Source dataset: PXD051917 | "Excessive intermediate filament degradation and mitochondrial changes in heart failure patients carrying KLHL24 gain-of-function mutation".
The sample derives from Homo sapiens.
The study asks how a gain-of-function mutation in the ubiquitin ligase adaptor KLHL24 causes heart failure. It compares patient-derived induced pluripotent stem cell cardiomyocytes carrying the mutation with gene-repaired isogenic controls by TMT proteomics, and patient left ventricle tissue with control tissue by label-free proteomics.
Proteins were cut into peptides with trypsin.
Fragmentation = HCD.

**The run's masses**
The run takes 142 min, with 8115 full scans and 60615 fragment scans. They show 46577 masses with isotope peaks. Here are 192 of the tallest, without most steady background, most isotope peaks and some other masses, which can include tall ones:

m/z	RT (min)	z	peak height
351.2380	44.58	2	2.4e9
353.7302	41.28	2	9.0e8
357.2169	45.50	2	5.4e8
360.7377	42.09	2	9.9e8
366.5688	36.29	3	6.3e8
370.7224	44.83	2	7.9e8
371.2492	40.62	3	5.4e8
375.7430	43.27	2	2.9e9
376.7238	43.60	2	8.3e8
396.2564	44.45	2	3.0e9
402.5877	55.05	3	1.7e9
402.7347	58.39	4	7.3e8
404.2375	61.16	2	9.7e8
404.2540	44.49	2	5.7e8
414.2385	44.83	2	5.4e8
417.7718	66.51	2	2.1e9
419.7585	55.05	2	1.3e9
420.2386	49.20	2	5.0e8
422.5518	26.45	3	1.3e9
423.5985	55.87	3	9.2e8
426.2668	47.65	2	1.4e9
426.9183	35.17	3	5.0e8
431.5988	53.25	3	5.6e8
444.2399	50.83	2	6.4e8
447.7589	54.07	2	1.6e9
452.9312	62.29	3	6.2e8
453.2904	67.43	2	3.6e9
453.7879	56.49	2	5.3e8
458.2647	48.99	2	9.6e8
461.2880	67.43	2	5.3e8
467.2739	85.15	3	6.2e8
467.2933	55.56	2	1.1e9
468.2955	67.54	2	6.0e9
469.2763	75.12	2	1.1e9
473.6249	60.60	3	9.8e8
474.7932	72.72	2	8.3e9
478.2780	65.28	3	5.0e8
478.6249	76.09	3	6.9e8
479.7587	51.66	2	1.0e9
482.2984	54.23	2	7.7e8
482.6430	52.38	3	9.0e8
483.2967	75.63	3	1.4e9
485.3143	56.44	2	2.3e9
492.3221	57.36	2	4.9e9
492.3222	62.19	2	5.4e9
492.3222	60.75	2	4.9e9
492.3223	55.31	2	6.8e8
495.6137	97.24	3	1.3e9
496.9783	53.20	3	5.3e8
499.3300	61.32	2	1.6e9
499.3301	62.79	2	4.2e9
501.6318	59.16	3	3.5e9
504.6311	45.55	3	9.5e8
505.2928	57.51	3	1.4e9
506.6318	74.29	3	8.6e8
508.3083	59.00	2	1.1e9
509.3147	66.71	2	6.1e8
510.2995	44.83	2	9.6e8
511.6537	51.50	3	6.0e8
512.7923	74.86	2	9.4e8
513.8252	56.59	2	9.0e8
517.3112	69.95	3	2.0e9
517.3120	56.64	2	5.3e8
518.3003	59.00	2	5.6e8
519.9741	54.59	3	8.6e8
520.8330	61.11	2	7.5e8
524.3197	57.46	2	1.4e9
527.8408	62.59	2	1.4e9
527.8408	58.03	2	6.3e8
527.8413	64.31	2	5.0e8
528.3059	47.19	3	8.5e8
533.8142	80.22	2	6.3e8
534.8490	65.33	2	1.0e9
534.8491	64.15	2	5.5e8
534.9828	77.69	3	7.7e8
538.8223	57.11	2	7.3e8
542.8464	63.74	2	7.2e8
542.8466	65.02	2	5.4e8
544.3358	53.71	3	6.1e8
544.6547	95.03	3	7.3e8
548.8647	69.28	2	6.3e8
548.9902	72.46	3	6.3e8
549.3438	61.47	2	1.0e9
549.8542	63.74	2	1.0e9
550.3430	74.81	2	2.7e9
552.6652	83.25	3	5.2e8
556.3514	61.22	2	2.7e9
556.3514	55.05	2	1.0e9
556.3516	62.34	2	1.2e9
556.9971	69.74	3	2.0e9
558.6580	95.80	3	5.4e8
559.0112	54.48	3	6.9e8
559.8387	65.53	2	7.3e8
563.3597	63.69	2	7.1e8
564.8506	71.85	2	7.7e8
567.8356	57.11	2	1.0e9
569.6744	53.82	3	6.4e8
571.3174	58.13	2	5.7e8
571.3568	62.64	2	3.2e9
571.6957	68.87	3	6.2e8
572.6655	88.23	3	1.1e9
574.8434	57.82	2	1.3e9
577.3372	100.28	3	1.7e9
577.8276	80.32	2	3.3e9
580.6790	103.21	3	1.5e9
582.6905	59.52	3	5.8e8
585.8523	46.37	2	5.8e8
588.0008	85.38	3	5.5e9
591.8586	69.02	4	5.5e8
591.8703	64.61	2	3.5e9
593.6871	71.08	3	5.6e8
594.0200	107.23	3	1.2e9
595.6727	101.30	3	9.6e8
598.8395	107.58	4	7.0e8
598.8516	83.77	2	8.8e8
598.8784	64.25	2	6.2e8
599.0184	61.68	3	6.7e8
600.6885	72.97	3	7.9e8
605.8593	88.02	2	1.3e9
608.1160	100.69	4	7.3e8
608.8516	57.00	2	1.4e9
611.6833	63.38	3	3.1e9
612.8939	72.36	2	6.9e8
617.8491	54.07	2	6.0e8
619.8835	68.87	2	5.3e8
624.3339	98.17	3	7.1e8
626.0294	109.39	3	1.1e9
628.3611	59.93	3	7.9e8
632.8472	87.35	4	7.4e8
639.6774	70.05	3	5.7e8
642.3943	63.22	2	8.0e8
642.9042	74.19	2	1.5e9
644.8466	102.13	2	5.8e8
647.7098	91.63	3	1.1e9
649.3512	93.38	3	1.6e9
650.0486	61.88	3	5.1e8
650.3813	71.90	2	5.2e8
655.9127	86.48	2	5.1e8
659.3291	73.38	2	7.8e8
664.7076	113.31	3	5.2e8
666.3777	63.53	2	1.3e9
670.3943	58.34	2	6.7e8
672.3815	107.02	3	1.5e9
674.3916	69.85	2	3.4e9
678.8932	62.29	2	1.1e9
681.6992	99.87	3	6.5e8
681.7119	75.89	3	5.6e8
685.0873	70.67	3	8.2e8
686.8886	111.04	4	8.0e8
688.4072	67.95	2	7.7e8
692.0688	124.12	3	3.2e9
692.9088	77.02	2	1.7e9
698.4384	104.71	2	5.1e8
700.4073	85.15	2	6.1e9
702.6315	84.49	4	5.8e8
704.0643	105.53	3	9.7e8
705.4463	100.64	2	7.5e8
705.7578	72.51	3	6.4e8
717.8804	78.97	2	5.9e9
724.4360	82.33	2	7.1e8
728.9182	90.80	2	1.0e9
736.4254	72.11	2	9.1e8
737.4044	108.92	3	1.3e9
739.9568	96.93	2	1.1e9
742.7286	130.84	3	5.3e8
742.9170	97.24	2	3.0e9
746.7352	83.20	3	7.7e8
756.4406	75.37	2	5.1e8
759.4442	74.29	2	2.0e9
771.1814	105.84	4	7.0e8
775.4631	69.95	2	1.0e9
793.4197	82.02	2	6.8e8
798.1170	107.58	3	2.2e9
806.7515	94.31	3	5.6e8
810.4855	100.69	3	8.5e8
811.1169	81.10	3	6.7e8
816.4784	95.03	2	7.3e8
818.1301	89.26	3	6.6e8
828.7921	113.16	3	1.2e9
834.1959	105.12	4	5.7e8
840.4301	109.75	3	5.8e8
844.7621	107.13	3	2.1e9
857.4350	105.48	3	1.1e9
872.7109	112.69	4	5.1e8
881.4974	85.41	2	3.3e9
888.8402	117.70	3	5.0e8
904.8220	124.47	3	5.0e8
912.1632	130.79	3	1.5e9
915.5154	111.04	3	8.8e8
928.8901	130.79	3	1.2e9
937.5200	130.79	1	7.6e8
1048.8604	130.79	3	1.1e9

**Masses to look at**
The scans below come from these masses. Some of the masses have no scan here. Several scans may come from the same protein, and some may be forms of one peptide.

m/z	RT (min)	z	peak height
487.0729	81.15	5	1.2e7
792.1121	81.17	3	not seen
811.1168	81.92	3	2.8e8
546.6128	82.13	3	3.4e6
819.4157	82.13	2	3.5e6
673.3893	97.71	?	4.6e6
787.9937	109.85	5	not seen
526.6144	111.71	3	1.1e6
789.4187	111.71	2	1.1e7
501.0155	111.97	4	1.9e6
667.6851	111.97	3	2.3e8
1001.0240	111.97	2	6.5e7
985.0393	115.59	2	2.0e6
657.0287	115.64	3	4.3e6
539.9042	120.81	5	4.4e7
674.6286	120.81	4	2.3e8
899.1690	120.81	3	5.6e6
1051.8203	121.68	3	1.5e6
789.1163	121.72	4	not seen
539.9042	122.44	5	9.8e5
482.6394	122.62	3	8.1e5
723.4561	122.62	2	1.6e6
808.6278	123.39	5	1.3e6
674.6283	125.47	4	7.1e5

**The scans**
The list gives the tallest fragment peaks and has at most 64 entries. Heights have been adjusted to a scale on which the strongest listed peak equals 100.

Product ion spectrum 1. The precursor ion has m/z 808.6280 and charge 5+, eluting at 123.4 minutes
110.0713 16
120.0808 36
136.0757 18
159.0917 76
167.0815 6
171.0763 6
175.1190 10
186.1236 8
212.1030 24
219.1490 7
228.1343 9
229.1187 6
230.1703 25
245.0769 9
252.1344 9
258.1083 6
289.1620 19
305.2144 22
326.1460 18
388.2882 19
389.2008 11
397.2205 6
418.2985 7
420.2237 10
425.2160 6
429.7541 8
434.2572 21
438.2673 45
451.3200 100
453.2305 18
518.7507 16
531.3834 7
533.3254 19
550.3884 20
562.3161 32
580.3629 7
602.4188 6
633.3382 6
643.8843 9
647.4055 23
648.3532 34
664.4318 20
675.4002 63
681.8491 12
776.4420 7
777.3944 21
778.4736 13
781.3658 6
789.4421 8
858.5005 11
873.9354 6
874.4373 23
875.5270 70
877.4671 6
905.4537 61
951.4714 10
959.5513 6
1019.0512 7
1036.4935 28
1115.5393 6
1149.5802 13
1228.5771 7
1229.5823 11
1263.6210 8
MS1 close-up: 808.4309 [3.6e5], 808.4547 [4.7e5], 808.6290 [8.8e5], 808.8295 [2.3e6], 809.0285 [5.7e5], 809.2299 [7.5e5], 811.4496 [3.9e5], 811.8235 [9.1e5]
Best match: (+304.21)-EVDEQMLNVQNK(+304.21)N(+0.98)SSYFVEWIPNNVK(+304.21) selected as M+1
How sure: medium, 75%
Next best: (+304.21)-EVDEQMLNVQN(+0.98)K(+304.21)NSSYFVEWIPNNVK(+304.21) selected as M+1 (very low, 10%)
Source protein: Tubulin beta chain (TUBB, P07437) (or a close relative)
Peak identities, assuming the first:
110.0713 16 n/a
120.0808 36 imm F
136.0757 18 imm Y
159.0917 76 imm W
167.0815 6 n/a
171.0763 6 n/a
175.1190 10 n/a
186.1236 8 n/a
212.1030 24 PN internal
219.1490 7 n/a
228.1343 9 LN internal
229.1187 6 VE internal
230.1703 25 n/a
245.0769 9 DE internal
252.1344 9 n/a
258.1083 6 EQ internal
289.1620 19 n/a
305.2144 22 tag ion
326.1460 18 PNN internal
388.2882 19 n/a
389.2008 11 n/a
397.2205 6 WIP internal
418.2985 7 n/a
420.2237 10 n/a
425.2160 6 PNNV internal
429.7541 8 y(5)-NH3^2+
434.2572 21 b(1)
438.2673 45 y(5)^2+
451.3200 100 y(1)
453.2305 18 n/a
518.7507 16 n/a
531.3834 7 n/a
533.3254 19 b(2)
550.3884 20 y(2)
562.3161 32 n/a
580.3629 7 n/a
602.4188 6 n/a
633.3382 6 n/a
643.8843 9 n/a
647.4055 23 y(3)-NH3
648.3532 34 b(3)
664.4318 20 y(3)
675.4002 63 n/a
681.8491 12 n/a
776.4420 7 n/a
777.3944 21 b(4)
778.4736 13 y(4)
781.3658 6 n/a
789.4421 8 n/a
858.5005 11 y(5)-NH3
873.9354 6 n/a
874.4373 23 n/a
875.5270 70 y(5)
877.4671 6 n/a
905.4537 61 b(5)
951.4714 10 n/a
959.5513 6 n/a
1019.0512 7 b(12)^2+
1036.4935 28 b(6)
1115.5393 6 n/a
1149.5802 13 b(7)
1228.5771 7 n/a
1229.5823 11 n/a
1263.6210 8 b(8)

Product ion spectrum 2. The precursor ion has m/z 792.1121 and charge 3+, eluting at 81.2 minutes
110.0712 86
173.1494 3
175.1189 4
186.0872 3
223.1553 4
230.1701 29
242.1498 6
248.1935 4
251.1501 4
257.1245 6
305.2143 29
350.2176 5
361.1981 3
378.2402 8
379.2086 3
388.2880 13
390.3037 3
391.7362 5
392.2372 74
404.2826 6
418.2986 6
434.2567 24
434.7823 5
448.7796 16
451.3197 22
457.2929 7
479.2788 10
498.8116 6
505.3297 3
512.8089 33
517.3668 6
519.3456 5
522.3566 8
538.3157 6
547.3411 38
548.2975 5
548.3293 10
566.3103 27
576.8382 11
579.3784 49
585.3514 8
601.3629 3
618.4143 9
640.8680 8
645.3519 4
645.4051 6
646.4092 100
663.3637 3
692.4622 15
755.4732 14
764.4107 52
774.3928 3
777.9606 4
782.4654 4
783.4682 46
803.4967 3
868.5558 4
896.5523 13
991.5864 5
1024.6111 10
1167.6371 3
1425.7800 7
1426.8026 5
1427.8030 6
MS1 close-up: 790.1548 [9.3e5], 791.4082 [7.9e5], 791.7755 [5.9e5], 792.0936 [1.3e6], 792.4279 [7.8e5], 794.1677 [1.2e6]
Best match: (+304.21)-EIVHIQAGQCGNQIGAK(+304.21)
How sure: low, 50%
Next best: (+304.21)-EIVHLQAGQCGNQIGAK(+304.21) (low, 50%)
Source protein: Tubulin beta chain (TUBB, P07437) (or a close relative)
Peak identities, assuming the first:
110.0712 86 imm H
173.1494 3 n/a
175.1189 4 n/a
186.0872 3 GQ internal
223.1553 4 HI-CO internal
230.1701 29 n/a
242.1498 6 IQ internal
248.1935 4 n/a
251.1501 4 HI internal
257.1245 6 QAG internal
305.2143 29 tag ion
350.2176 5 IVH internal
361.1981 3 n/a
378.2402 8 n/a
379.2086 3 HIQ internal
388.2880 13 n/a
390.3037 3 n/a
391.7362 5 n/a
392.2372 74 b(4)^2+
404.2826 6 n/a
418.2986 6 n/a
434.2567 24 b(1)
434.7823 5 n/a
448.7796 16 b(5)^2+
451.3197 22 y(1)
457.2929 7 n/a
479.2788 10 n/a
498.8116 6 n/a
505.3297 3 y(2)-NH3
512.8089 33 b(6)^2+
517.3668 6 n/a
519.3456 5 a(2)
522.3566 8 y(2)
538.3157 6 n/a
547.3411 38 b(2)
548.2975 5 n/a
548.3293 10 b(7)^2+
566.3103 27 n/a
576.8382 11 b(8)^2+
579.3784 49 y(3)
585.3514 8 n/a
601.3629 3 n/a
618.4143 9 a(3)
640.8680 8 b(9)^2+
645.3519 4 n/a
645.4051 6 n/a
646.4092 100 b(3)
663.3637 3 n/a
692.4622 15 y(4)
755.4732 14 a(4)
764.4107 52 n/a
774.3928 3 n/a
777.9606 4 n/a
782.4654 4 n/a
783.4682 46 b(4)
803.4967 3 y(5)-NH3
868.5558 4 a(5)
896.5523 13 b(5)
991.5864 5 y(7)
1024.6111 10 b(6)
1167.6371 3 n/a
1425.7800 7 n/a
1426.8026 5 n/a
1427.8030 6 n/a

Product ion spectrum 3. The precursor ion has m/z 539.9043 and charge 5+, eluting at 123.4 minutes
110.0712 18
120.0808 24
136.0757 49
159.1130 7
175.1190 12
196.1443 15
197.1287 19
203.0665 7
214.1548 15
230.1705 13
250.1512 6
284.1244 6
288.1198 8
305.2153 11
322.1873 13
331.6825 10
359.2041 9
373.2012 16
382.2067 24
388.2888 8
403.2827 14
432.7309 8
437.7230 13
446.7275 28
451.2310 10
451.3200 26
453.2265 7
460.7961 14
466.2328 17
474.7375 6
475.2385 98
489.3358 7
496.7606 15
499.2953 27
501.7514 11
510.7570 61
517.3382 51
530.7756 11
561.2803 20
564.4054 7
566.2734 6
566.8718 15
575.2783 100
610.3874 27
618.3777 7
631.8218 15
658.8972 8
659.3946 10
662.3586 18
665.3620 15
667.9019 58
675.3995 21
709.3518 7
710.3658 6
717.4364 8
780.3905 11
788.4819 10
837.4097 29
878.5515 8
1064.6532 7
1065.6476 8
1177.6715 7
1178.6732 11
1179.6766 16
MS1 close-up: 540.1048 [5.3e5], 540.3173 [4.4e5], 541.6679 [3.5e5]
Best match: (+304.21)-GHYTEGAELVDSVLDVVRK(+304.21)
How sure: high, 99%
Source protein: Tubulin beta chain (TUBB, P07437) (or a close relative)
Peak identities:
110.0712 18 imm H
120.0808 24 n/a
136.0757 49 imm Y
159.1130 7 n/a
175.1190 12 n/a
196.1443 15 n/a
197.1287 19 n/a
203.0665 7 DS internal
214.1548 15 n/a
230.1705 13 n/a
250.1512 6 b(2)^2+
284.1244 6 n/a
288.1198 8 TEG internal
305.2153 11 tag ion
322.1873 13 n/a
331.6825 10 b(3)^2+
359.2041 9 n/a
373.2012 16 b(4)-H2O^2+
382.2067 24 b(4)^2+
388.2888 8 n/a
403.2827 14 y(4)^2+
432.7309 8 n/a
437.7230 13 b(5)-H2O^2+
446.7275 28 b(5)^2+
451.2310 10 n/a
451.3200 26 y(1)
453.2265 7 n/a
460.7961 14 y(5)^2+
466.2328 17 b(6)-H2O^2+
474.7375 6 n/a
475.2385 98 b(6)^2+
489.3358 7 n/a
496.7606 15 n/a
499.2953 27 b(2)
501.7514 11 b(7)-H2O^2+
510.7570 61 b(7)^2+
517.3382 51 y(6)^2+
530.7756 11 n/a
561.2803 20 n/a
564.4054 7 n/a
566.2734 6 b(8)-H2O^2+
566.8718 15 y(7)^2+
575.2783 100 b(8)^2+
610.3874 27 y(8)^2+
618.3777 7 n/a
631.8218 15 b(9)^2+
658.8972 8 y(9)-H2O^2+
659.3946 10 y(9)-NH3^2+
662.3586 18 b(3)
665.3620 15 n/a
667.9019 58 y(9)^2+
675.3995 21 n/a
709.3518 7 n/a
710.3658 6 n/a
717.4364 8 y(10)^2+
780.3905 11 n/a
788.4819 10 n/a
837.4097 29 n/a
878.5515 8 n/a
1064.6532 7 n/a
1065.6476 8 n/a
1177.6715 7 n/a
1178.6732 11 n/a
1179.6766 16 n/a

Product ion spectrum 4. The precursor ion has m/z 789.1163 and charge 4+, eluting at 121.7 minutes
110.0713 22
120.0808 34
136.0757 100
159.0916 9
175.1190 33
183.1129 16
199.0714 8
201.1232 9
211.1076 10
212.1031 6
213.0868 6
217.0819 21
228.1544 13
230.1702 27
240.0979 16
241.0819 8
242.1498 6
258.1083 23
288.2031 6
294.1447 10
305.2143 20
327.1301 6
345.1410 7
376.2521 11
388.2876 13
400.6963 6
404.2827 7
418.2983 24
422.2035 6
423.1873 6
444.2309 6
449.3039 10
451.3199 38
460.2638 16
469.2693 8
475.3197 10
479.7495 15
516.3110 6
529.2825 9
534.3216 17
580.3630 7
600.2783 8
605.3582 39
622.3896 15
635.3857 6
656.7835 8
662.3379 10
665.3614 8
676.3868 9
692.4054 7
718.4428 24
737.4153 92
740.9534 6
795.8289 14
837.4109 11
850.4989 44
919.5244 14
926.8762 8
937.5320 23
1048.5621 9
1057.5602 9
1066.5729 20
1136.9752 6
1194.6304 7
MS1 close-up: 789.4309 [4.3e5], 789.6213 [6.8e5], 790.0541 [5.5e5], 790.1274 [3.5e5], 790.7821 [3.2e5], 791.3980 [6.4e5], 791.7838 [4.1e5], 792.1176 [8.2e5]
Best match: (+304.21)-AASAIYSGYIFDYDYYRDDFYDR
How sure: fairly high, 90%
Source protein: RNA-binding protein Raly (RALY, Q9UKM9)
Peak identities:
110.0713 22 n/a
120.0808 34 imm F
136.0757 100 imm Y
159.0916 9 n/a
175.1190 33 y(1)
183.1129 16 n/a
199.0714 8 n/a
201.1232 9 n/a
211.1076 10 n/a
212.1031 6 n/a
213.0868 6 n/a
217.0819 21 n/a
228.1544 13 n/a
230.1702 27 n/a
240.0979 16 n/a
241.0819 8 n/a
242.1498 6 n/a
258.1083 23 n/a
288.2031 6 n/a
294.1447 10 n/a
305.2143 20 tag ion
327.1301 6 n/a
345.1410 7 n/a
376.2521 11 b(1)
388.2876 13 n/a
400.6963 6 n/a
404.2827 7 n/a
418.2983 24 n/a
422.2035 6 n/a
423.1873 6 n/a
444.2309 6 n/a
449.3039 10 n/a
451.3199 38 n/a
460.2638 16 n/a
469.2693 8 n/a
475.3197 10 n/a
479.7495 15 n/a
516.3110 6 b(3)-H2O
529.2825 9 n/a
534.3216 17 b(3)
580.3630 7 n/a
600.2783 8 y(4)
605.3582 39 b(4)
622.3896 15 n/a
635.3857 6 n/a
656.7835 8 y(9)^2+
662.3379 10 n/a
665.3614 8 n/a
676.3868 9 n/a
692.4054 7 n/a
718.4428 24 b(5)
737.4153 92 n/a
740.9534 6 n/a
795.8289 14 y(11)^2+
837.4109 11 n/a
850.4989 44 n/a
919.5244 14 n/a
926.8762 8 y(13)^2+
937.5320 23 n/a
1048.5621 9 n/a
1057.5602 9 n/a
1066.5729 20 n/a
1136.9752 6 y(17)^2+
1194.6304 7 n/a

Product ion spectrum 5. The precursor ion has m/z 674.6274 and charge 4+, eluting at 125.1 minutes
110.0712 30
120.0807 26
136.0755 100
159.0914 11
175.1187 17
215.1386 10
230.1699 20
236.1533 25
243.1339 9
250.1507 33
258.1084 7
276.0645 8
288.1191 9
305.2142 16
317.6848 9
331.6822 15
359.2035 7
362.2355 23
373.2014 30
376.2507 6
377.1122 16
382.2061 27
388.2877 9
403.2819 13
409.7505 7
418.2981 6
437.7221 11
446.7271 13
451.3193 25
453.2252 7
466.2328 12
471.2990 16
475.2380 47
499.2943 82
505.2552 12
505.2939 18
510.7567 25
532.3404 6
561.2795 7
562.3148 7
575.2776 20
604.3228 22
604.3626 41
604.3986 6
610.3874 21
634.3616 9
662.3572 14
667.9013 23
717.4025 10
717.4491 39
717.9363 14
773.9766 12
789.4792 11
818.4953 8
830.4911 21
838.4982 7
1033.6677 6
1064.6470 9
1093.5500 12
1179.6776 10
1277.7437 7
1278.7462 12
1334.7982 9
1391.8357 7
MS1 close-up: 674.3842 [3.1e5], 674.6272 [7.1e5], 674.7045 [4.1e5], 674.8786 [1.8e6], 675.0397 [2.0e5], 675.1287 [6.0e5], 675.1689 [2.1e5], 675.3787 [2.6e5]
Same neutral mass as scan 3, in a different charge state, but 2 min later. The peaks in common include scan 3's b(5)^2+, b(6)^2+, b(7)^2+, b(8)^2+, y(1), y(4)^2+, y(8)^2+ and y(9)^2+.
Best match: (+304.21)-GHYTEGAELVDSVLDVVRK(+304.21)
How sure: high, 99%
Source protein: Tubulin beta chain (TUBB, P07437) (or a close relative)
Peak identities:
110.0712 30 imm H
120.0807 26 n/a
136.0755 100 imm Y
159.0914 11 n/a
175.1187 17 n/a
215.1386 10 EL-CO internal
230.1699 20 n/a
236.1533 25 n/a
243.1339 9 EL internal
250.1507 33 b(2)^2+
258.1084 7 EGA internal
276.0645 8 n/a
288.1191 9 TEG internal
305.2142 16 tag ion
317.6848 9 n/a
331.6822 15 b(3)^2+
359.2035 7 n/a
362.2355 23 b(1)
373.2014 30 b(4)-H2O^2+
376.2507 6 n/a
377.1122 16 n/a
382.2061 27 b(4)^2+
388.2877 9 n/a
403.2819 13 y(4)^2+
409.7505 7 n/a
418.2981 6 n/a
437.7221 11 b(5)-H2O^2+
446.7271 13 b(5)^2+
451.3193 25 y(1)
453.2252 7 n/a
466.2328 12 b(6)-H2O^2+
471.2990 16 a(2)
475.2380 47 b(6)^2+
499.2943 82 b(2)
505.2552 12 n/a
505.2939 18 n/a
510.7567 25 b(7)^2+
532.3404 6 n/a
561.2795 7 n/a
562.3148 7 n/a
575.2776 20 b(8)^2+
604.3228 22 n/a
604.3626 41 n/a
604.3986 6 n/a
610.3874 21 y(8)^2+
634.3616 9 a(3)
662.3572 14 b(3)
667.9013 23 y(9)^2+
717.4025 10 n/a
717.4491 39 n/a
717.9363 14 n/a
773.9766 12 y(11)^2+
789.4792 11 n/a
818.4953 8 n/a
830.4911 21 n/a
838.4982 7 y(12)^2+
1033.6677 6 y(6)
1064.6470 9 n/a
1093.5500 12 n/a
1179.6776 10 n/a
1277.7437 7 n/a
1278.7462 12 n/a
1334.7982 9 y(9)
1391.8357 7 n/a

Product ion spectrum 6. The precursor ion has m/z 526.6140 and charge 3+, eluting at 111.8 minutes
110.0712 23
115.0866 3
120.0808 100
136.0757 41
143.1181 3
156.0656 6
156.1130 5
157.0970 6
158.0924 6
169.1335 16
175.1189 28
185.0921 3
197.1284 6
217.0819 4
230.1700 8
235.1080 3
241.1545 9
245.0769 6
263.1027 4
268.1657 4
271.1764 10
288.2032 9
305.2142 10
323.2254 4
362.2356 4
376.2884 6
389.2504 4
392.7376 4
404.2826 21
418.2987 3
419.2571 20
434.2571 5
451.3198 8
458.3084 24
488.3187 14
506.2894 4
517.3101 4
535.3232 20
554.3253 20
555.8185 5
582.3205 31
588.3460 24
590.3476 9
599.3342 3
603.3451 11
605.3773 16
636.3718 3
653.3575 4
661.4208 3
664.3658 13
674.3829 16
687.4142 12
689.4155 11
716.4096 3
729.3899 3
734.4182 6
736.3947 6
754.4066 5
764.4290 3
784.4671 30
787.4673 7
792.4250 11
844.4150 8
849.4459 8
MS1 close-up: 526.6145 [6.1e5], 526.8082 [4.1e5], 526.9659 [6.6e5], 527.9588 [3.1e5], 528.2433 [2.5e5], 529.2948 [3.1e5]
Best match: (+304.21)-GGYFDEFGIIR
How sure: high, 99%
Source protein: Glucose-6-phosphate 1-dehydrogenase (G6PD, P11413)
Peak identities:
110.0712 23 n/a
115.0866 3 n/a
120.0808 100 imm F
136.0757 41 imm Y
143.1181 3 n/a
156.0656 6 n/a
156.1130 5 n/a
157.0970 6 n/a
158.0924 6 y(1)-NH3
169.1335 16 n/a
175.1189 28 y(1)
185.0921 3 n/a
197.1284 6 n/a
217.0819 4 DE-CO internal
230.1700 8 n/a
235.1080 3 FD-CO internal
241.1545 9 n/a
245.0769 6 DE internal
263.1027 4 FD internal
268.1657 4 n/a
271.1764 10 y(2)-NH3
288.2032 9 y(2)
305.2142 10 tag ion
323.2254 4 n/a
362.2356 4 b(1)
376.2884 6 n/a
389.2504 4 n/a
392.7376 4 n/a
404.2826 21 n/a
418.2987 3 n/a
419.2571 20 b(2)
434.2571 5 n/a
451.3198 8 n/a
458.3084 24 y(4)
488.3187 14 n/a
506.2894 4 n/a
517.3101 4 n/a
535.3232 20 n/a
554.3253 20 a(3)
555.8185 5 n/a
582.3205 31 b(3)
588.3460 24 y(5)-NH3
590.3476 9 n/a
599.3342 3 n/a
603.3451 11 n/a
605.3773 16 y(5)
636.3718 3 n/a
653.3575 4 n/a
661.4208 3 n/a
664.3658 13 n/a
674.3829 16 n/a
687.4142 12 n/a
689.4155 11 n/a
716.4096 3 y(6)-H2O
729.3899 3 b(4)
734.4182 6 y(6)
736.3947 6 n/a
754.4066 5 n/a
764.4290 3 n/a
784.4671 30 n/a
787.4673 7 n/a
792.4250 11 n/a
844.4150 8 b(5)
849.4459 8 y(7)

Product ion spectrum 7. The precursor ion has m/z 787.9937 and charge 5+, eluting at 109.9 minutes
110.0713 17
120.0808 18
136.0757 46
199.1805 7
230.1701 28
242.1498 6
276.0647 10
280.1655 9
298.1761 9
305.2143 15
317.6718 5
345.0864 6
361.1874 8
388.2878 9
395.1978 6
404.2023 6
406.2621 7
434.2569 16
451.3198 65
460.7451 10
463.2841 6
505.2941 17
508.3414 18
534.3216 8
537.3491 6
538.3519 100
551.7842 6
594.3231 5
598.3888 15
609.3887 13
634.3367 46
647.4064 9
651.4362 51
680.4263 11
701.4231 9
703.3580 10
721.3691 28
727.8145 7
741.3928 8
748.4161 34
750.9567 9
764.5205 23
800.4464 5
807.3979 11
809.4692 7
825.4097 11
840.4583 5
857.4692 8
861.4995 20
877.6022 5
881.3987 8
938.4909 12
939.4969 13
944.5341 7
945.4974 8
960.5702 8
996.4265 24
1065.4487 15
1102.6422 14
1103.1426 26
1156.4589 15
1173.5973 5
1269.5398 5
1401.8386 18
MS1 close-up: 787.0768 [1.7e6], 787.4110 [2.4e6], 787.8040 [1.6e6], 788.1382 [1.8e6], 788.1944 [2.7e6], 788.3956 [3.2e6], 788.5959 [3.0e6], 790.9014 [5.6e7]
Best match: (+304.21)-EAESC(+57.02)DC(+57.02)LQGFQLTHSLGGGTGSGM(+15.99)GTLLISK(+304.21)
How sure: fairly high, 85%
Next best: (+304.21)-EAESC(+57.02)DC(+57.02)LQGFQLTHSLGGGTGSGM(+15.99)GTLLLSK(+304.21) (very low, 5%)
Source protein: Tubulin beta chain (TUBB, P07437) (or a close relative)
Peak identities, assuming the first:
110.0713 17 imm H
120.0808 18 imm F
136.0757 46 n/a
199.1805 7 n/a
230.1701 28 n/a
242.1498 6 LQ internal
276.0647 10 C(+57.02)D internal
280.1655 9 n/a
298.1761 9 n/a
305.2143 15 tag ion
317.6718 5 n/a
345.0864 6 n/a
361.1874 8 n/a
388.2878 9 n/a
395.1978 6 n/a
404.2023 6 n/a
406.2621 7 a(1)
434.2569 16 b(1)
451.3198 65 y(1)
460.7451 10 n/a
463.2841 6 n/a
505.2941 17 b(2)
508.3414 18 n/a
534.3216 8 n/a
537.3491 6 n/a
538.3519 100 y(2)
551.7842 6 n/a
594.3231 5 n/a
598.3888 15 n/a
609.3887 13 n/a
634.3367 46 b(3)
647.4064 9 n/a
651.4362 51 y(3)
680.4263 11 n/a
701.4231 9 n/a
703.3580 10 b(4)-H2O
721.3691 28 b(4)
727.8145 7 n/a
741.3928 8 n/a
748.4161 34 n/a
750.9567 9 n/a
764.5205 23 y(4)
800.4464 5 n/a
807.3979 11 n/a
809.4692 7 n/a
825.4097 11 n/a
840.4583 5 n/a
857.4692 8 n/a
861.4995 20 n/a
877.6022 5 y(5)
881.3987 8 b(5)
938.4909 12 n/a
939.4969 13 n/a
944.5341 7 n/a
945.4974 8 n/a
960.5702 8 n/a
996.4265 24 b(6)
1065.4487 15 n/a
1102.6422 14 n/a
1103.1426 26 n/a
1156.4589 15 b(7)
1173.5973 5 n/a
1269.5398 5 b(8)
1401.8386 18 n/a
Likely also present: (+304.21)-SAMGSSLYALESGSDFK(+304.21), 3+, precursor 786.74. Ions: b(2) 463.28, b(3) 594.32, y(2) 598.39, y(4) 800.45, b(6) 825.41, y(5) 857.47, b(7) 938.49

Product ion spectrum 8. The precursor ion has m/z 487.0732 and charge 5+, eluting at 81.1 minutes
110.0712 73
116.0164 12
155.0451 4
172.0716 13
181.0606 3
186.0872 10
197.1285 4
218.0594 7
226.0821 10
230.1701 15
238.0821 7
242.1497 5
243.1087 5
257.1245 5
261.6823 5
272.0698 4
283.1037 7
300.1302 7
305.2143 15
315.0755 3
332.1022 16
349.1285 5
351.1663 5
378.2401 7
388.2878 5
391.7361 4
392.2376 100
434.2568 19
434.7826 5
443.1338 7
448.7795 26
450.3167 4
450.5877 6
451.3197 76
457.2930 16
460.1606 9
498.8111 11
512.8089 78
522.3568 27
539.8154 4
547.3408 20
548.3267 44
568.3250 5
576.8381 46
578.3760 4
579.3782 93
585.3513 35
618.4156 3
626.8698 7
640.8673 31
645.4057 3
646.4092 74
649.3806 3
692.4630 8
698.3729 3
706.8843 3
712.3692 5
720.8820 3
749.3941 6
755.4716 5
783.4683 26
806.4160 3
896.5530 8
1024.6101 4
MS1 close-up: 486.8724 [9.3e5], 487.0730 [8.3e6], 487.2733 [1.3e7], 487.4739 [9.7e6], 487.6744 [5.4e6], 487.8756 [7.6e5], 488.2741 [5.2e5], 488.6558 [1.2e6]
Best match: (+304.21)-EIVHIQAGQC(+57.02)GNQIGAK(+304.21)
How sure: low, 50%
Next best: (+304.21)-EIVHLQAGQC(+57.02)GNQIGAK(+304.21) (low, 50%)
Source protein: Tubulin beta chain (TUBB, P07437) (or a close relative)
Peak identities, assuming the first:
110.0712 73 imm H
116.0164 12 n/a
155.0451 4 n/a
172.0716 13 GN internal
181.0606 3 n/a
186.0872 10 GQ internal
197.1285 4 n/a
218.0594 7 C(+57.02)G internal
226.0821 10 n/a
230.1701 15 n/a
238.0821 7 n/a
242.1497 5 IQ internal
243.1087 5 NQ internal
257.1245 5 QAG internal
261.6823 5 y(2)^2+
272.0698 4 n/a
283.1037 7 n/a
300.1302 7 GNQ internal
305.2143 15 tag ion
315.0755 3 n/a
332.1022 16 C(+57.02)GN internal
349.1285 5 n/a
351.1663 5 n/a
378.2401 7 n/a
388.2878 5 n/a
391.7361 4 n/a
392.2376 100 b(4)^2+
434.2568 19 b(1)
434.7826 5 n/a
443.1338 7 n/a
448.7795 26 b(5)^2+
450.3167 4 n/a
450.5877 6 n/a
451.3197 76 y(1)
457.2930 16 n/a
460.1606 9 QC(+57.02)GN internal
498.8111 11 n/a
512.8089 78 b(6)^2+
522.3568 27 y(2)
539.8154 4 b(7)-NH3^2+
547.3408 20 b(2)
548.3267 44 b(7)^2+
568.3250 5 b(8)-NH3^2+
576.8381 46 b(8)^2+
578.3760 4 n/a
579.3782 93 y(3)
585.3513 35 n/a
618.4156 3 a(3)
626.8698 7 n/a
640.8673 31 b(9)^2+
645.4057 3 n/a
646.4092 74 b(3)
649.3806 3 n/a
692.4630 8 y(4)
698.3729 3 n/a
706.8843 3 n/a
712.3692 5 b(10)-NH3^2+
720.8820 3 b(10)^2+
749.3941 6 b(11)^2+
755.4716 5 a(4)
783.4683 26 b(4)
806.4160 3 b(12)^2+
896.5530 8 b(5)
1024.6101 4 b(6)

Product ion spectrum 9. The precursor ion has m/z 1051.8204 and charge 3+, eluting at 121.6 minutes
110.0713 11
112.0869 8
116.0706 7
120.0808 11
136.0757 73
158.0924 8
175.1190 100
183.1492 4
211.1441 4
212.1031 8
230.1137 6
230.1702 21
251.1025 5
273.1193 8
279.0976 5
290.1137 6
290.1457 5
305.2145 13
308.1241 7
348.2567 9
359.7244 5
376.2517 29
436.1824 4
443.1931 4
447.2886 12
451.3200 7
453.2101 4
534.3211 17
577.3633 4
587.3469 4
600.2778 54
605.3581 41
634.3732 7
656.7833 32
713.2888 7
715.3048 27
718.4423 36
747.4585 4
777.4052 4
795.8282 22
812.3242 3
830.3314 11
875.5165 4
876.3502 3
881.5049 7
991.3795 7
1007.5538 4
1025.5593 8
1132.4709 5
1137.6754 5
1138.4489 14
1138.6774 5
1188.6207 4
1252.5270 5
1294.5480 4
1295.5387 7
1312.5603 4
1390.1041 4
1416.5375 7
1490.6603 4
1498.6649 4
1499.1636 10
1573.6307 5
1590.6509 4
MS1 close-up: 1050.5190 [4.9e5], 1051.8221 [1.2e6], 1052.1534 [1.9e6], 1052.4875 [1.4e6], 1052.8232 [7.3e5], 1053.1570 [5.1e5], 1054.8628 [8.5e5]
The same neutral mass as scan 4, in a different charge state and at about the same time. The peaks in common include that scan's b(1), b(3), b(4), b(5), y(1), y(4), y(9)^2+ and y(11)^2+.
Best match: (+304.21)-AASAIYSGYIFDYDYYRDDFYDR
How sure: high, 99%
Source protein: RNA-binding protein Raly (RALY, Q9UKM9)
Peak identities:
110.0713 11 n/a
112.0869 8 imm R-NH3
116.0706 7 n/a
120.0808 11 imm F
136.0757 73 imm Y
158.0924 8 y(1)-NH3
175.1190 100 y(1)
183.1492 4 n/a
211.1441 4 n/a
212.1031 8 ASA-H2O internal
230.1137 6 ASA internal
230.1702 21 n/a
251.1025 5 YS internal
273.1193 8 y(2)-NH3
279.0976 5 DY internal
290.1137 6 YSG-H2O internal
290.1457 5 y(2)
305.2145 13 tag ion
308.1241 7 YSG internal
348.2567 9 a(1)
359.7244 5 n/a
376.2517 29 b(1)
436.1824 4 y(3)-NH3
443.1931 4 n/a
447.2886 12 b(2)
451.3200 7 n/a
453.2101 4 y(3)
534.3211 17 b(3)
577.3633 4 a(4)
587.3469 4 b(4)-H2O
600.2778 54 y(4)
605.3581 41 b(4)
634.3732 7 n/a
656.7833 32 y(9)^2+
713.2888 7 n/a
715.3048 27 y(5)
718.4423 36 b(5)
747.4585 4 n/a
777.4052 4 n/a
795.8282 22 y(11)^2+
812.3242 3 y(6)-H2O
830.3314 11 y(6)
875.5165 4 n/a
876.3502 3 n/a
881.5049 7 b(6)
991.3795 7 n/a
1007.5538 4 b(8)-H2O
1025.5593 8 b(8)
1132.4709 5 y(8)-NH3
1137.6754 5 n/a
1138.4489 14 n/a
1138.6774 5 n/a
1188.6207 4 b(9)
1252.5270 5 n/a
1294.5480 4 y(9)-H2O
1295.5387 7 y(9)-NH3
1312.5603 4 y(9)
1390.1041 4 n/a
1416.5375 7 n/a
1490.6603 4 n/a
1498.6649 4 n/a
1499.1636 10 n/a
1573.6307 5 y(11)-NH3
1590.6509 4 y(11)

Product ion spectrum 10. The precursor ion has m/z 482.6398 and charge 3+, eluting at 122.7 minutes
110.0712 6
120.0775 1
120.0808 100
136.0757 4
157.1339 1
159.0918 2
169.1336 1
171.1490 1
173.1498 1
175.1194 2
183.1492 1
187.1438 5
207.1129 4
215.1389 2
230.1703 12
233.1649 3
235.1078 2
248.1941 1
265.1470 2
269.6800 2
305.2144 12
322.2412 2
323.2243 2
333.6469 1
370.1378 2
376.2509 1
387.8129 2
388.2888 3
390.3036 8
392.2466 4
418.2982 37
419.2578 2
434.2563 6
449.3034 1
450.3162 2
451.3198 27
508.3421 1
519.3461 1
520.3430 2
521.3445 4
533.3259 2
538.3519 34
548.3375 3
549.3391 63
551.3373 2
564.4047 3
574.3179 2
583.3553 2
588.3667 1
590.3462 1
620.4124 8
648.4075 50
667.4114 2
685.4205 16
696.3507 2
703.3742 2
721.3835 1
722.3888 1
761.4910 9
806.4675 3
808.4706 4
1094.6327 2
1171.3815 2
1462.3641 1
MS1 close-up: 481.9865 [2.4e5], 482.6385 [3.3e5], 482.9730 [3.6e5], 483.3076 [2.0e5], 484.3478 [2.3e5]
Best match: (+304.21)-LMVIFSK(+304.21)
How sure: high, 99%
Source protein: 45 kDa calcium-binding protein (SDF4, Q9BRK5)
Peak identities:
110.0712 6 n/a
120.0775 1 n/a
120.0808 100 imm F
136.0757 4 n/a
157.1339 1 n/a
159.0918 2 n/a
169.1336 1 n/a
171.1490 1 n/a
173.1498 1 n/a
175.1194 2 n/a
183.1492 1 n/a
187.1438 5 n/a
207.1129 4 FS-CO internal
215.1389 2 n/a
230.1703 12 n/a
233.1649 3 n/a
235.1078 2 FS internal
248.1941 1 n/a
265.1470 2 n/a
269.6800 2 y(2)^2+
305.2144 12 tag ion
322.2412 2 n/a
323.2243 2 n/a
333.6469 1 n/a
370.1378 2 n/a
376.2509 1 n/a
387.8129 2 n/a
388.2888 3 n/a
390.3036 8 a(1)
392.2466 4 n/a
418.2982 37 b(1)
419.2578 2 n/a
434.2563 6 n/a
449.3034 1 n/a
450.3162 2 n/a
451.3198 27 y(1)
508.3421 1 n/a
519.3461 1 n/a
520.3430 2 y(2)-H2O
521.3445 4 a(2)
533.3259 2 n/a
538.3519 34 y(2)
548.3375 3 n/a
549.3391 63 b(2)
551.3373 2 n/a
564.4047 3 n/a
574.3179 2 n/a
583.3553 2 n/a
588.3667 1 n/a
590.3462 1 n/a
620.4124 8 a(3)
648.4075 50 b(3)
667.4114 2 y(3)-H2O
685.4205 16 y(3)
696.3507 2 n/a
703.3742 2 n/a
721.3835 1 n/a
722.3888 1 n/a
761.4910 9 b(4)
806.4675 3 n/a
808.4706 4 n/a
1094.6327 2 n/a
1171.3815 2 n/a
1462.3641 1 n/a

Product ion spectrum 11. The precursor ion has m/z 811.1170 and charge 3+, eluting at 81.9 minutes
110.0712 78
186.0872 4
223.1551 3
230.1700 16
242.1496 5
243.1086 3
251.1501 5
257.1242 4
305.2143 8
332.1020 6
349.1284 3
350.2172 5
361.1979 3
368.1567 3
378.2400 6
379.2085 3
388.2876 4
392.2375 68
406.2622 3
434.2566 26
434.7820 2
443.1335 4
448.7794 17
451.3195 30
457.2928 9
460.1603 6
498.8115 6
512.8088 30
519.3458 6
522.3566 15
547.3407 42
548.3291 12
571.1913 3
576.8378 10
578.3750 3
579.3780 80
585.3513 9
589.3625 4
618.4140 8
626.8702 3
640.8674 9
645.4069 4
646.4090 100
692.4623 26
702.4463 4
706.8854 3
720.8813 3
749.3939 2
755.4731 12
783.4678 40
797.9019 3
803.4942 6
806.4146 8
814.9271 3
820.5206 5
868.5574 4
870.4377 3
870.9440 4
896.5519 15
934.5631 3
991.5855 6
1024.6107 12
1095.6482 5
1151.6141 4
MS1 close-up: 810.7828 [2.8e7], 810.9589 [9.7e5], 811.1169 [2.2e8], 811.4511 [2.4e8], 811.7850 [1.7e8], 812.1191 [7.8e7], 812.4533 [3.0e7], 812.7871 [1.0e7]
Best match: (+304.21)-EIVHIQAGQC(+57.02)GNQIGAK(+304.21)
How sure: low, 50%
Next best: (+304.21)-EIVHLQAGQC(+57.02)GNQIGAK(+304.21) (low, 50%)
Source protein: Tubulin beta chain (TUBB, P07437) (or a close relative)
Peak identities, assuming the first:
110.0712 78 imm H
186.0872 4 GQ internal
223.1551 3 HI-CO internal
230.1700 16 n/a
242.1496 5 IQ internal
243.1086 3 NQ internal
251.1501 5 HI internal
257.1242 4 QAG internal
305.2143 8 tag ion
332.1020 6 C(+57.02)GN internal
349.1284 3 n/a
350.2172 5 IVH internal
361.1979 3 n/a
368.1567 3 n/a
378.2400 6 n/a
379.2085 3 HIQ internal
388.2876 4 n/a
392.2375 68 b(4)^2+
406.2622 3 a(1)
434.2566 26 b(1)
434.7820 2 n/a
443.1335 4 n/a
448.7794 17 b(5)^2+
451.3195 30 y(1)
457.2928 9 n/a
460.1603 6 QC(+57.02)GN internal
498.8115 6 n/a
512.8088 30 b(6)^2+
519.3458 6 a(2)
522.3566 15 y(2)
547.3407 42 b(2)
548.3291 12 b(7)^2+
571.1913 3 n/a
576.8378 10 b(8)^2+
578.3750 3 n/a
579.3780 80 y(3)
585.3513 9 n/a
589.3625 4 n/a
618.4140 8 a(3)
626.8702 3 n/a
640.8674 9 b(9)^2+
645.4069 4 n/a
646.4090 100 b(3)
692.4623 26 y(4)
702.4463 4 n/a
706.8854 3 n/a
720.8813 3 b(10)^2+
749.3939 2 b(11)^2+
755.4731 12 a(4)
783.4678 40 b(4)
797.9019 3 b(12)-NH3^2+
803.4942 6 y(5)-NH3
806.4146 8 b(12)^2+
814.9271 3 n/a
820.5206 5 y(5)
868.5574 4 a(5)
870.4377 3 b(13)^2+
870.9440 4 b(13)^2+ isotope
896.5519 15 b(5)
934.5631 3 y(6)
991.5855 6 y(7)
1024.6107 12 b(6)
1095.6482 5 b(7)
1151.6141 4 y(8)

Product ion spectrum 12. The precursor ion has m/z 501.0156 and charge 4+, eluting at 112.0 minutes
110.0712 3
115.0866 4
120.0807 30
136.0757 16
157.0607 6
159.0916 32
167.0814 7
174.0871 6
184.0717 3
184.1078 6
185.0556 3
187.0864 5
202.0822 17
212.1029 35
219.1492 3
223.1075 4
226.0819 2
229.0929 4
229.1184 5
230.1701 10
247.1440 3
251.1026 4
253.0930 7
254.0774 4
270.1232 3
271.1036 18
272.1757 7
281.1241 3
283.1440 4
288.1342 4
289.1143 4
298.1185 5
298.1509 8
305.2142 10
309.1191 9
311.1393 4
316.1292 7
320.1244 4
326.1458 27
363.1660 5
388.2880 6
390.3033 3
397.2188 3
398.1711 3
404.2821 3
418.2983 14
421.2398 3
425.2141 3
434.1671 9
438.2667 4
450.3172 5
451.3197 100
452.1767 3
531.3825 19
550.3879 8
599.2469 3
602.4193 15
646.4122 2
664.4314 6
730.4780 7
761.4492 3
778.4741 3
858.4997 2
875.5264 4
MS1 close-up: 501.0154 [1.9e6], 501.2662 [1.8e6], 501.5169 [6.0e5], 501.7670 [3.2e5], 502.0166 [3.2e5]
Best match: NSSYFVEWIPNNVK(+304.21)
How sure: high, 99%
Source protein: Tubulin beta chain (TUBB, P07437) (or a close relative)
Peak identities:
110.0712 3 n/a
115.0866 4 n/a
120.0807 30 imm F
136.0757 16 imm Y
157.0607 6 n/a
159.0916 32 imm W
167.0814 7 n/a
174.0871 6 a(2)
184.0717 3 b(2)-H2O
184.1078 6 PN-CO internal
185.0556 3 b(2)-NH3
187.0864 5 n/a
202.0822 17 b(2)
212.1029 35 PN internal
219.1492 3 FV-CO internal
223.1075 4 SY-CO internal
226.0819 2 n/a
229.0929 4 NN internal
229.1184 5 VE internal
230.1701 10 n/a
247.1440 3 FV internal
251.1026 4 SY internal
253.0930 7 n/a
254.0774 4 n/a
270.1232 3 n/a
271.1036 18 b(3)-H2O
272.1757 7 n/a
281.1241 3 n/a
283.1440 4 YF-CO internal
288.1342 4 EW-CO internal
289.1143 4 b(3)
298.1185 5 EW-H2O internal
298.1509 8 n/a
305.2142 10 tag ion
309.1191 9 n/a
311.1393 4 YF internal
316.1292 7 EW internal
320.1244 4 n/a
326.1458 27 PNN internal
363.1660 5 n/a
388.2880 6 n/a
390.3033 3 n/a
397.2188 3 n/a
398.1711 3 SYF internal
404.2821 3 n/a
418.2983 14 n/a
421.2398 3 n/a
425.2141 3 PNNV internal
434.1671 9 b(4)-H2O
438.2667 4 y(5)^2+
450.3172 5 n/a
451.3197 100 y(1)
452.1767 3 b(4)
531.3825 19 n/a
550.3879 8 y(2)
599.2469 3 b(5)
602.4193 15 n/a
646.4122 2 n/a
664.4314 6 y(3)
730.4780 7 n/a
761.4492 3 y(4)-NH3
778.4741 3 y(4)
858.4997 2 y(5)-NH3
875.5264 4 y(5)

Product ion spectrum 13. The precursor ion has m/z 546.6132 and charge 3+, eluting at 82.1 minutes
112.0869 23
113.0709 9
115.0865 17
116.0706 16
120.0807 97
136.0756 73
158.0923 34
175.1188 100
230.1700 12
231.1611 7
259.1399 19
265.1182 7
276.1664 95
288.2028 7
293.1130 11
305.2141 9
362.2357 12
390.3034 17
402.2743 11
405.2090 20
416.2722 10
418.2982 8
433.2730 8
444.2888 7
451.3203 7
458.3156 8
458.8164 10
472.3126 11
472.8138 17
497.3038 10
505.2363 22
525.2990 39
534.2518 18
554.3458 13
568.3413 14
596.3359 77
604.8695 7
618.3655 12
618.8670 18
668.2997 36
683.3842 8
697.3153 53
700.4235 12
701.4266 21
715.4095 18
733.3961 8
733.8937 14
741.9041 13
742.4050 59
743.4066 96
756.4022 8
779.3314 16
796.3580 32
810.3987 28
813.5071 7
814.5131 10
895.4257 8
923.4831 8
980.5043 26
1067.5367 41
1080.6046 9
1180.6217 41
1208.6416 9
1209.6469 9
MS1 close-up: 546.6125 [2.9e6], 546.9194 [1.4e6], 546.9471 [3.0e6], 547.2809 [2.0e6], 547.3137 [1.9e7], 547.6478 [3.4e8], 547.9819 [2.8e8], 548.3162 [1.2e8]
Best match: (+304.21)-GYAFVQYSNER
How sure: high, 99%
Source protein: RNA-binding protein Raly (RALY, Q9UKM9)
Peak identities:
112.0869 23 imm R-NH3
113.0709 9 n/a
115.0865 17 n/a
116.0706 16 n/a
120.0807 97 imm F
136.0756 73 imm Y
158.0923 34 y(1)-NH3
175.1188 100 y(1)
230.1700 12 n/a
231.1611 7 n/a
259.1399 19 n/a
265.1182 7 n/a
276.1664 95 n/a
288.2028 7 n/a
293.1130 11 n/a
305.2141 9 tag ion
362.2357 12 b(1)
390.3034 17 n/a
402.2743 11 n/a
405.2090 20 n/a
416.2722 10 n/a
418.2982 8 n/a
433.2730 8 n/a
444.2888 7 n/a
451.3203 7 n/a
458.3156 8 n/a
458.8164 10 n/a
472.3126 11 n/a
472.8138 17 n/a
497.3038 10 a(2)
505.2363 22 y(4)
525.2990 39 b(2)
534.2518 18 n/a
554.3458 13 n/a
568.3413 14 a(3)
596.3359 77 b(3)
604.8695 7 n/a
618.3655 12 n/a
618.8670 18 n/a
668.2997 36 y(5)
683.3842 8 n/a
697.3153 53 n/a
700.4235 12 n/a
701.4266 21 n/a
715.4095 18 a(4)
733.3961 8 n/a
733.8937 14 n/a
741.9041 13 n/a
742.4050 59 n/a
743.4066 96 b(4)
756.4022 8 n/a
779.3314 16 y(6)-NH3
796.3580 32 y(6)
810.3987 28 n/a
813.5071 7 n/a
814.5131 10 n/a
895.4257 8 y(7)
923.4831 8 n/a
980.5043 26 n/a
1067.5367 41 n/a
1080.6046 9 n/a
1180.6217 41 n/a
1208.6416 9 n/a
1209.6469 9 n/a

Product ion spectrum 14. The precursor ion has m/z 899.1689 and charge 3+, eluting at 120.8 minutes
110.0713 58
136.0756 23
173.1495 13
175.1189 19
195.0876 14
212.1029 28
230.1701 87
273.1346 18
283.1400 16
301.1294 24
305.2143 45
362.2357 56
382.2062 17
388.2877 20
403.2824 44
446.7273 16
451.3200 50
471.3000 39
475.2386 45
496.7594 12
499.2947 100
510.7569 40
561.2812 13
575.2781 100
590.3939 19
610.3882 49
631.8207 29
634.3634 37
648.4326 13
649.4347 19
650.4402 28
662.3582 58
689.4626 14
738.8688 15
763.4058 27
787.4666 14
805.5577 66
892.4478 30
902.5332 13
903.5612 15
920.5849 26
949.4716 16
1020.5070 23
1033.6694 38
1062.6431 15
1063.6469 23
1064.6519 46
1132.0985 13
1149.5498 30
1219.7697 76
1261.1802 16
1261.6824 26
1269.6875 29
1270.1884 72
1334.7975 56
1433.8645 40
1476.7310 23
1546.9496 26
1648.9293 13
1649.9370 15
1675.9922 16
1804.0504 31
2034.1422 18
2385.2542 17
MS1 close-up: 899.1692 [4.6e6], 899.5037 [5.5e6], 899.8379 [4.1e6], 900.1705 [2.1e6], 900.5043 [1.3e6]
The same neutral mass as scan 3, at another charge, but 3 min earlier. The peaks in common include that scan's b(5)^2+, b(6)^2+, b(7)^2+, b(8)^2+, b(9)^2+, y(1), y(4)^2+ and y(8)^2+.
Best match: (+304.21)-GHYTEGAELVDSVLDVVRK(+304.21)
How sure: high, 99%
Source protein: Tubulin beta chain (TUBB, P07437) (or a close relative)
Peak identities:
110.0713 58 imm H
136.0756 23 imm Y
173.1495 13 n/a
175.1189 19 n/a
195.0876 14 n/a
212.1029 28 n/a
230.1701 87 n/a
273.1346 18 HY-CO internal
283.1400 16 n/a
301.1294 24 HY internal
305.2143 45 tag ion
362.2357 56 b(1)
382.2062 17 b(4)^2+
388.2877 20 n/a
403.2824 44 y(4)^2+
446.7273 16 b(5)^2+
451.3200 50 y(1)
471.3000 39 a(2)
475.2386 45 b(6)^2+
496.7594 12 n/a
499.2947 100 b(2)
510.7569 40 b(7)^2+
561.2812 13 n/a
575.2781 100 b(8)^2+
590.3939 19 y(2)-NH3
610.3882 49 y(8)^2+
631.8207 29 b(9)^2+
634.3634 37 a(3)
648.4326 13 n/a
649.4347 19 n/a
650.4402 28 n/a
662.3582 58 b(3)
689.4626 14 y(3)-NH3
738.8688 15 b(11)^2+
763.4058 27 b(4)
787.4666 14 n/a
805.5577 66 y(4)
892.4478 30 b(5)
902.5332 13 y(14)^2+
903.5612 15 y(5)-NH3
920.5849 26 y(5)
949.4716 16 b(6)
1020.5070 23 b(7)
1033.6694 38 y(6)
1062.6431 15 n/a
1063.6469 23 n/a
1064.6519 46 n/a
1132.0985 13 n/a
1149.5498 30 b(8)
1219.7697 76 y(8)
1261.1802 16 n/a
1261.6824 26 n/a
1269.6875 29 n/a
1270.1884 72 n/a
1334.7975 56 y(9)
1433.8645 40 y(10)
1476.7310 23 b(11)
1546.9496 26 y(11)
1648.9293 13 n/a
1649.9370 15 n/a
1675.9922 16 y(12)
1804.0504 31 y(14)
2034.1422 18 y(16)
2385.2542 17 n/a

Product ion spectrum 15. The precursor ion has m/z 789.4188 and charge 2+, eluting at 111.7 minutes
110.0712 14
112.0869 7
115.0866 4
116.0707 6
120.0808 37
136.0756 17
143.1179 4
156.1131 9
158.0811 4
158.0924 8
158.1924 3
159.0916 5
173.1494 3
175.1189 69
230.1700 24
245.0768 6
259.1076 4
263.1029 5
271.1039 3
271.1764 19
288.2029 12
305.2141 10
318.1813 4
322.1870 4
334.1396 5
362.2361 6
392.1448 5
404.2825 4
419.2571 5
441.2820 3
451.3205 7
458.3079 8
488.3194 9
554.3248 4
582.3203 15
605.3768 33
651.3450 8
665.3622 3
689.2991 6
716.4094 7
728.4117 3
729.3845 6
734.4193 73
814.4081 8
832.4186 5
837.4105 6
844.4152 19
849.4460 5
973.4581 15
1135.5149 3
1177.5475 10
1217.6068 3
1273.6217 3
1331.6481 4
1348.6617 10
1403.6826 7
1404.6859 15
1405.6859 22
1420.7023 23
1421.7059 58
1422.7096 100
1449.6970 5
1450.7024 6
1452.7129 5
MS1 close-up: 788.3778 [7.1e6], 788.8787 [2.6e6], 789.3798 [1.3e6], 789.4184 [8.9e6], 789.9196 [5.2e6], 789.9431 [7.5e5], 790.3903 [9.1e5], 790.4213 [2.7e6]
The same neutral mass as scan 6, in a different charge state and at about the same time. Shared peaks include that scan's b(4), b(5), y(1), y(2), y(4), y(5), y(6) and y(7).
Best match: (+304.21)-GGYFDEFGIIR
How sure: high, 99%
Source protein: Glucose-6-phosphate 1-dehydrogenase (G6PD, P11413)
Peak identities:
110.0712 14 n/a
112.0869 7 imm R-NH3
115.0866 4 n/a
116.0707 6 n/a
120.0808 37 imm F
136.0756 17 imm Y
143.1179 4 n/a
156.1131 9 n/a
158.0811 4 n/a
158.0924 8 y(1)-NH3
158.1924 3 n/a
159.0916 5 n/a
173.1494 3 n/a
175.1189 69 y(1)
230.1700 24 n/a
245.0768 6 DE internal
259.1076 4 n/a
263.1029 5 FD internal
271.1039 3 n/a
271.1764 19 y(2)-NH3
288.2029 12 y(2)
305.2141 10 tag ion
318.1813 4 FGI internal
322.1870 4 n/a
334.1396 5 EFG internal
362.2361 6 b(1)
392.1448 5 FDE internal
404.2825 4 n/a
419.2571 5 b(2)
441.2820 3 y(4)-NH3
451.3205 7 n/a
458.3079 8 y(4)
488.3194 9 n/a
554.3248 4 a(3)
582.3203 15 b(3)
605.3768 33 y(5)
651.3450 8 n/a
665.3622 3 n/a
689.2991 6 n/a
716.4094 7 y(6)-H2O
728.4117 3 n/a
729.3845 6 b(4)
734.4193 73 y(6)
814.4081 8 n/a
832.4186 5 y(7)-NH3
837.4105 6 n/a
844.4152 19 b(5)
849.4460 5 y(7)
973.4581 15 b(6)
1135.5149 3 n/a
1177.5475 10 b(8)
1217.6068 3 n/a
1273.6217 3 n/a
1331.6481 4 n/a
1348.6617 10 n/a
1403.6826 7 n/a
1404.6859 15 n/a
1405.6859 22 n/a
1420.7023 23 n/a
1421.7059 58 n/a
1422.7096 100 n/a
1449.6970 5 n/a
1450.7024 6 n/a
1452.7129 5 n/a
Likely also present: (+304.21)-MSQYLESM(+15.99)QIGDTIEFR, 3+, precursor 790.06. Ions: y(2) 322.19, b(3) 651.35, y(5) 665.36, b(4) 814.41, y(7) 837.41

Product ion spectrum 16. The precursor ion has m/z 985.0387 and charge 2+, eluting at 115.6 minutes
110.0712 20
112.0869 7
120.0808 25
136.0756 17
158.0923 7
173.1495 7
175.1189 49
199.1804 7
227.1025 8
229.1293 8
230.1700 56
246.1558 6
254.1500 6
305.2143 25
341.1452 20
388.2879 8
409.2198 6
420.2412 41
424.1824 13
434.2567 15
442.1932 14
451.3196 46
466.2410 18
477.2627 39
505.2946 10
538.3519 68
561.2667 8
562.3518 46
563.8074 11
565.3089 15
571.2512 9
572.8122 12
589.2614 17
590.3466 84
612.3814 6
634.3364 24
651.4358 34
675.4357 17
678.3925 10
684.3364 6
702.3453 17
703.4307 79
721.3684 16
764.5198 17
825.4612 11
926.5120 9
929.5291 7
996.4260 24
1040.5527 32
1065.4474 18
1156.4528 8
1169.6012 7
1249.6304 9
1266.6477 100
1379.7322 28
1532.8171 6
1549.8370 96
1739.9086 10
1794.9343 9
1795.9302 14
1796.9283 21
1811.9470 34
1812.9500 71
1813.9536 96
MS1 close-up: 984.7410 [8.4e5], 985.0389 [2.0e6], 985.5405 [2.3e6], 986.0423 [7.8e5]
Best match: (+304.21)-DGLLPENTFIVGYAR
How sure: high, 99%
Source protein: Glucose-6-phosphate 1-dehydrogenase (G6PD, P11413)
Peak identities:
110.0712 20 n/a
112.0869 7 imm R-NH3
120.0808 25 imm F
136.0756 17 imm Y
158.0923 7 y(1)-NH3
173.1495 7 n/a
175.1189 49 y(1)
199.1804 7 n/a
227.1025 8 PE internal
229.1293 8 y(2)-NH3
230.1700 56 n/a
246.1558 6 y(2)
254.1500 6 n/a
305.2143 25 tag ion
341.1452 20 PEN internal
388.2879 8 n/a
409.2198 6 y(3)
420.2412 41 b(1)
424.1824 13 n/a
434.2567 15 n/a
442.1932 14 PENT internal
451.3196 46 n/a
466.2410 18 y(4)
477.2627 39 b(2)
505.2946 10 n/a
538.3519 68 n/a
561.2667 8 n/a
562.3518 46 a(3)
563.8074 11 n/a
565.3089 15 y(5)
571.2512 9 n/a
572.8122 12 n/a
589.2614 17 PENTF internal
590.3466 84 b(3)
612.3814 6 n/a
634.3364 24 n/a
651.4358 34 n/a
675.4357 17 a(4)
678.3925 10 y(6)
684.3364 6 n/a
702.3453 17 PENTFI internal
703.4307 79 b(4)
721.3684 16 n/a
764.5198 17 n/a
825.4612 11 y(7)
926.5120 9 y(8)
929.5291 7 b(6)
996.4260 24 n/a
1040.5527 32 y(9)
1065.4474 18 n/a
1156.4528 8 n/a
1169.6012 7 y(10)
1249.6304 9 y(11)-NH3
1266.6477 100 y(11)
1379.7322 28 y(12)
1532.8171 6 y(14)-NH3
1549.8370 96 y(14)
1739.9086 10 n/a
1794.9343 9 n/a
1795.9302 14 n/a
1796.9283 21 n/a
1811.9470 34 n/a
1812.9500 71 n/a
1813.9536 96 n/a
Likely also present: (+304.21)-EAESC(+57.02)DC(+57.02)LQGFQLTHSLGGGTGSGM(+15.99)GTLLISK(+304.21), 4+, precursor 984.74. Ions: y(1) 451.32, b(2) 505.29, y(2) 538.35, b(3) 634.34, y(3) 651.44, b(4) 721.37, y(4) 764.52, b(6) 996.43, b(7) 1156.45

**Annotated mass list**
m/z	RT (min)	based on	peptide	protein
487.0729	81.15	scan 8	(+304.21)-EIVHIQAGQC(+57.02)GNQIGAK(+304.21) (I or L uncertain)	TUBB (or a close relative)
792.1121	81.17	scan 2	(+304.21)-EIVHIQAGQCGNQIGAK(+304.21) (I or L uncertain)	TUBB (or a close relative)
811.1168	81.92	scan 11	(+304.21)-EIVHIQAGQC(+57.02)GNQIGAK(+304.21) (I or L uncertain)	TUBB (or a close relative)
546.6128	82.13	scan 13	(+304.21)-GYAFVQYSNER	RALY
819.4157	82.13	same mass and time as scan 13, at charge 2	(+304.21)-GYAFVQYSNER	RALY
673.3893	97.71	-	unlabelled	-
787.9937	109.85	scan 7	(+304.21)-EAESC(+57.02)DC(+57.02)LQGFQLTHSLGGGTGSGM(+15.99)GTLLISK(+304.21)	TUBB (or a close relative)
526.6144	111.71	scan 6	(+304.21)-GGYFDEFGIIR	G6PD
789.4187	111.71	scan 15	(+304.21)-GGYFDEFGIIR	G6PD
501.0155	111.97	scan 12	NSSYFVEWIPNNVK(+304.21)	TUBB (or a close relative)
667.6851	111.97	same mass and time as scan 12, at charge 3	NSSYFVEWIPNNVK(+304.21)	TUBB (or a close relative)
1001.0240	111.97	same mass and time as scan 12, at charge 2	NSSYFVEWIPNNVK(+304.21)	TUBB (or a close relative)
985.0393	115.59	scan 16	(+304.21)-DGLLPENTFIVGYAR	G6PD
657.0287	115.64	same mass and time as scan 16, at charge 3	(+304.21)-DGLLPENTFIVGYAR	G6PD
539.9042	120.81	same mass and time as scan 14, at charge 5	(+304.21)-GHYTEGAELVDSVLDVVRK(+304.21)	TUBB (or a close relative)
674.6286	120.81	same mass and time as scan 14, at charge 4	(+304.21)-GHYTEGAELVDSVLDVVRK(+304.21)	TUBB (or a close relative)
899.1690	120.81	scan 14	(+304.21)-GHYTEGAELVDSVLDVVRK(+304.21)	TUBB (or a close relative)
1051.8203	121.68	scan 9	(+304.21)-AASAIYSGYIFDYDYYRDDFYDR	RALY
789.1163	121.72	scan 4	(+304.21)-AASAIYSGYIFDYDYYRDDFYDR	RALY
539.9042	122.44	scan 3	(+304.21)-GHYTEGAELVDSVLDVVRK(+304.21)	TUBB (or a close relative)
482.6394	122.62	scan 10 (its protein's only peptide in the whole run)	(+304.21)-LMVIFSK(+304.21)	SDF4 (rests on one peptide)
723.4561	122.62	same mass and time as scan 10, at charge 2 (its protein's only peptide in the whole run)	(+304.21)-LMVIFSK(+304.21)	SDF4 (rests on one peptide)
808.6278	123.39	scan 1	(+304.21)-EVDEQMLNVQNK(+304.21)N(+0.98)SSYFVEWIPNNVK(+304.21) selected as M+1 (uncertain)	TUBB (or a close relative)
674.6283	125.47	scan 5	(+304.21)-GHYTEGAELVDSVLDVVRK(+304.21)	TUBB (or a close relative)

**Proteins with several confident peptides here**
- Scans 1, 2, 3, 5, 7, 8, 11, 12 and 14: 5 peptides of Tubulin beta chain (TUBB, P07437). These scans cover residues 3-19, 104-154 and 325-350 of its 444 residues. Each could also come from a close relative.
- Scans 4, 9 and 13: 2 peptides of RNA-binding protein Raly (RALY, Q9UKM9). These scans cover residues 56-66 and 104-126 of its 306 residues.
- Scans 6, 15 and 16: 2 peptides of Glucose-6-phosphate 1-dehydrogenase (G6PD, P11413). These scans cover residues 58-72 and 247-257 of its 515 residues.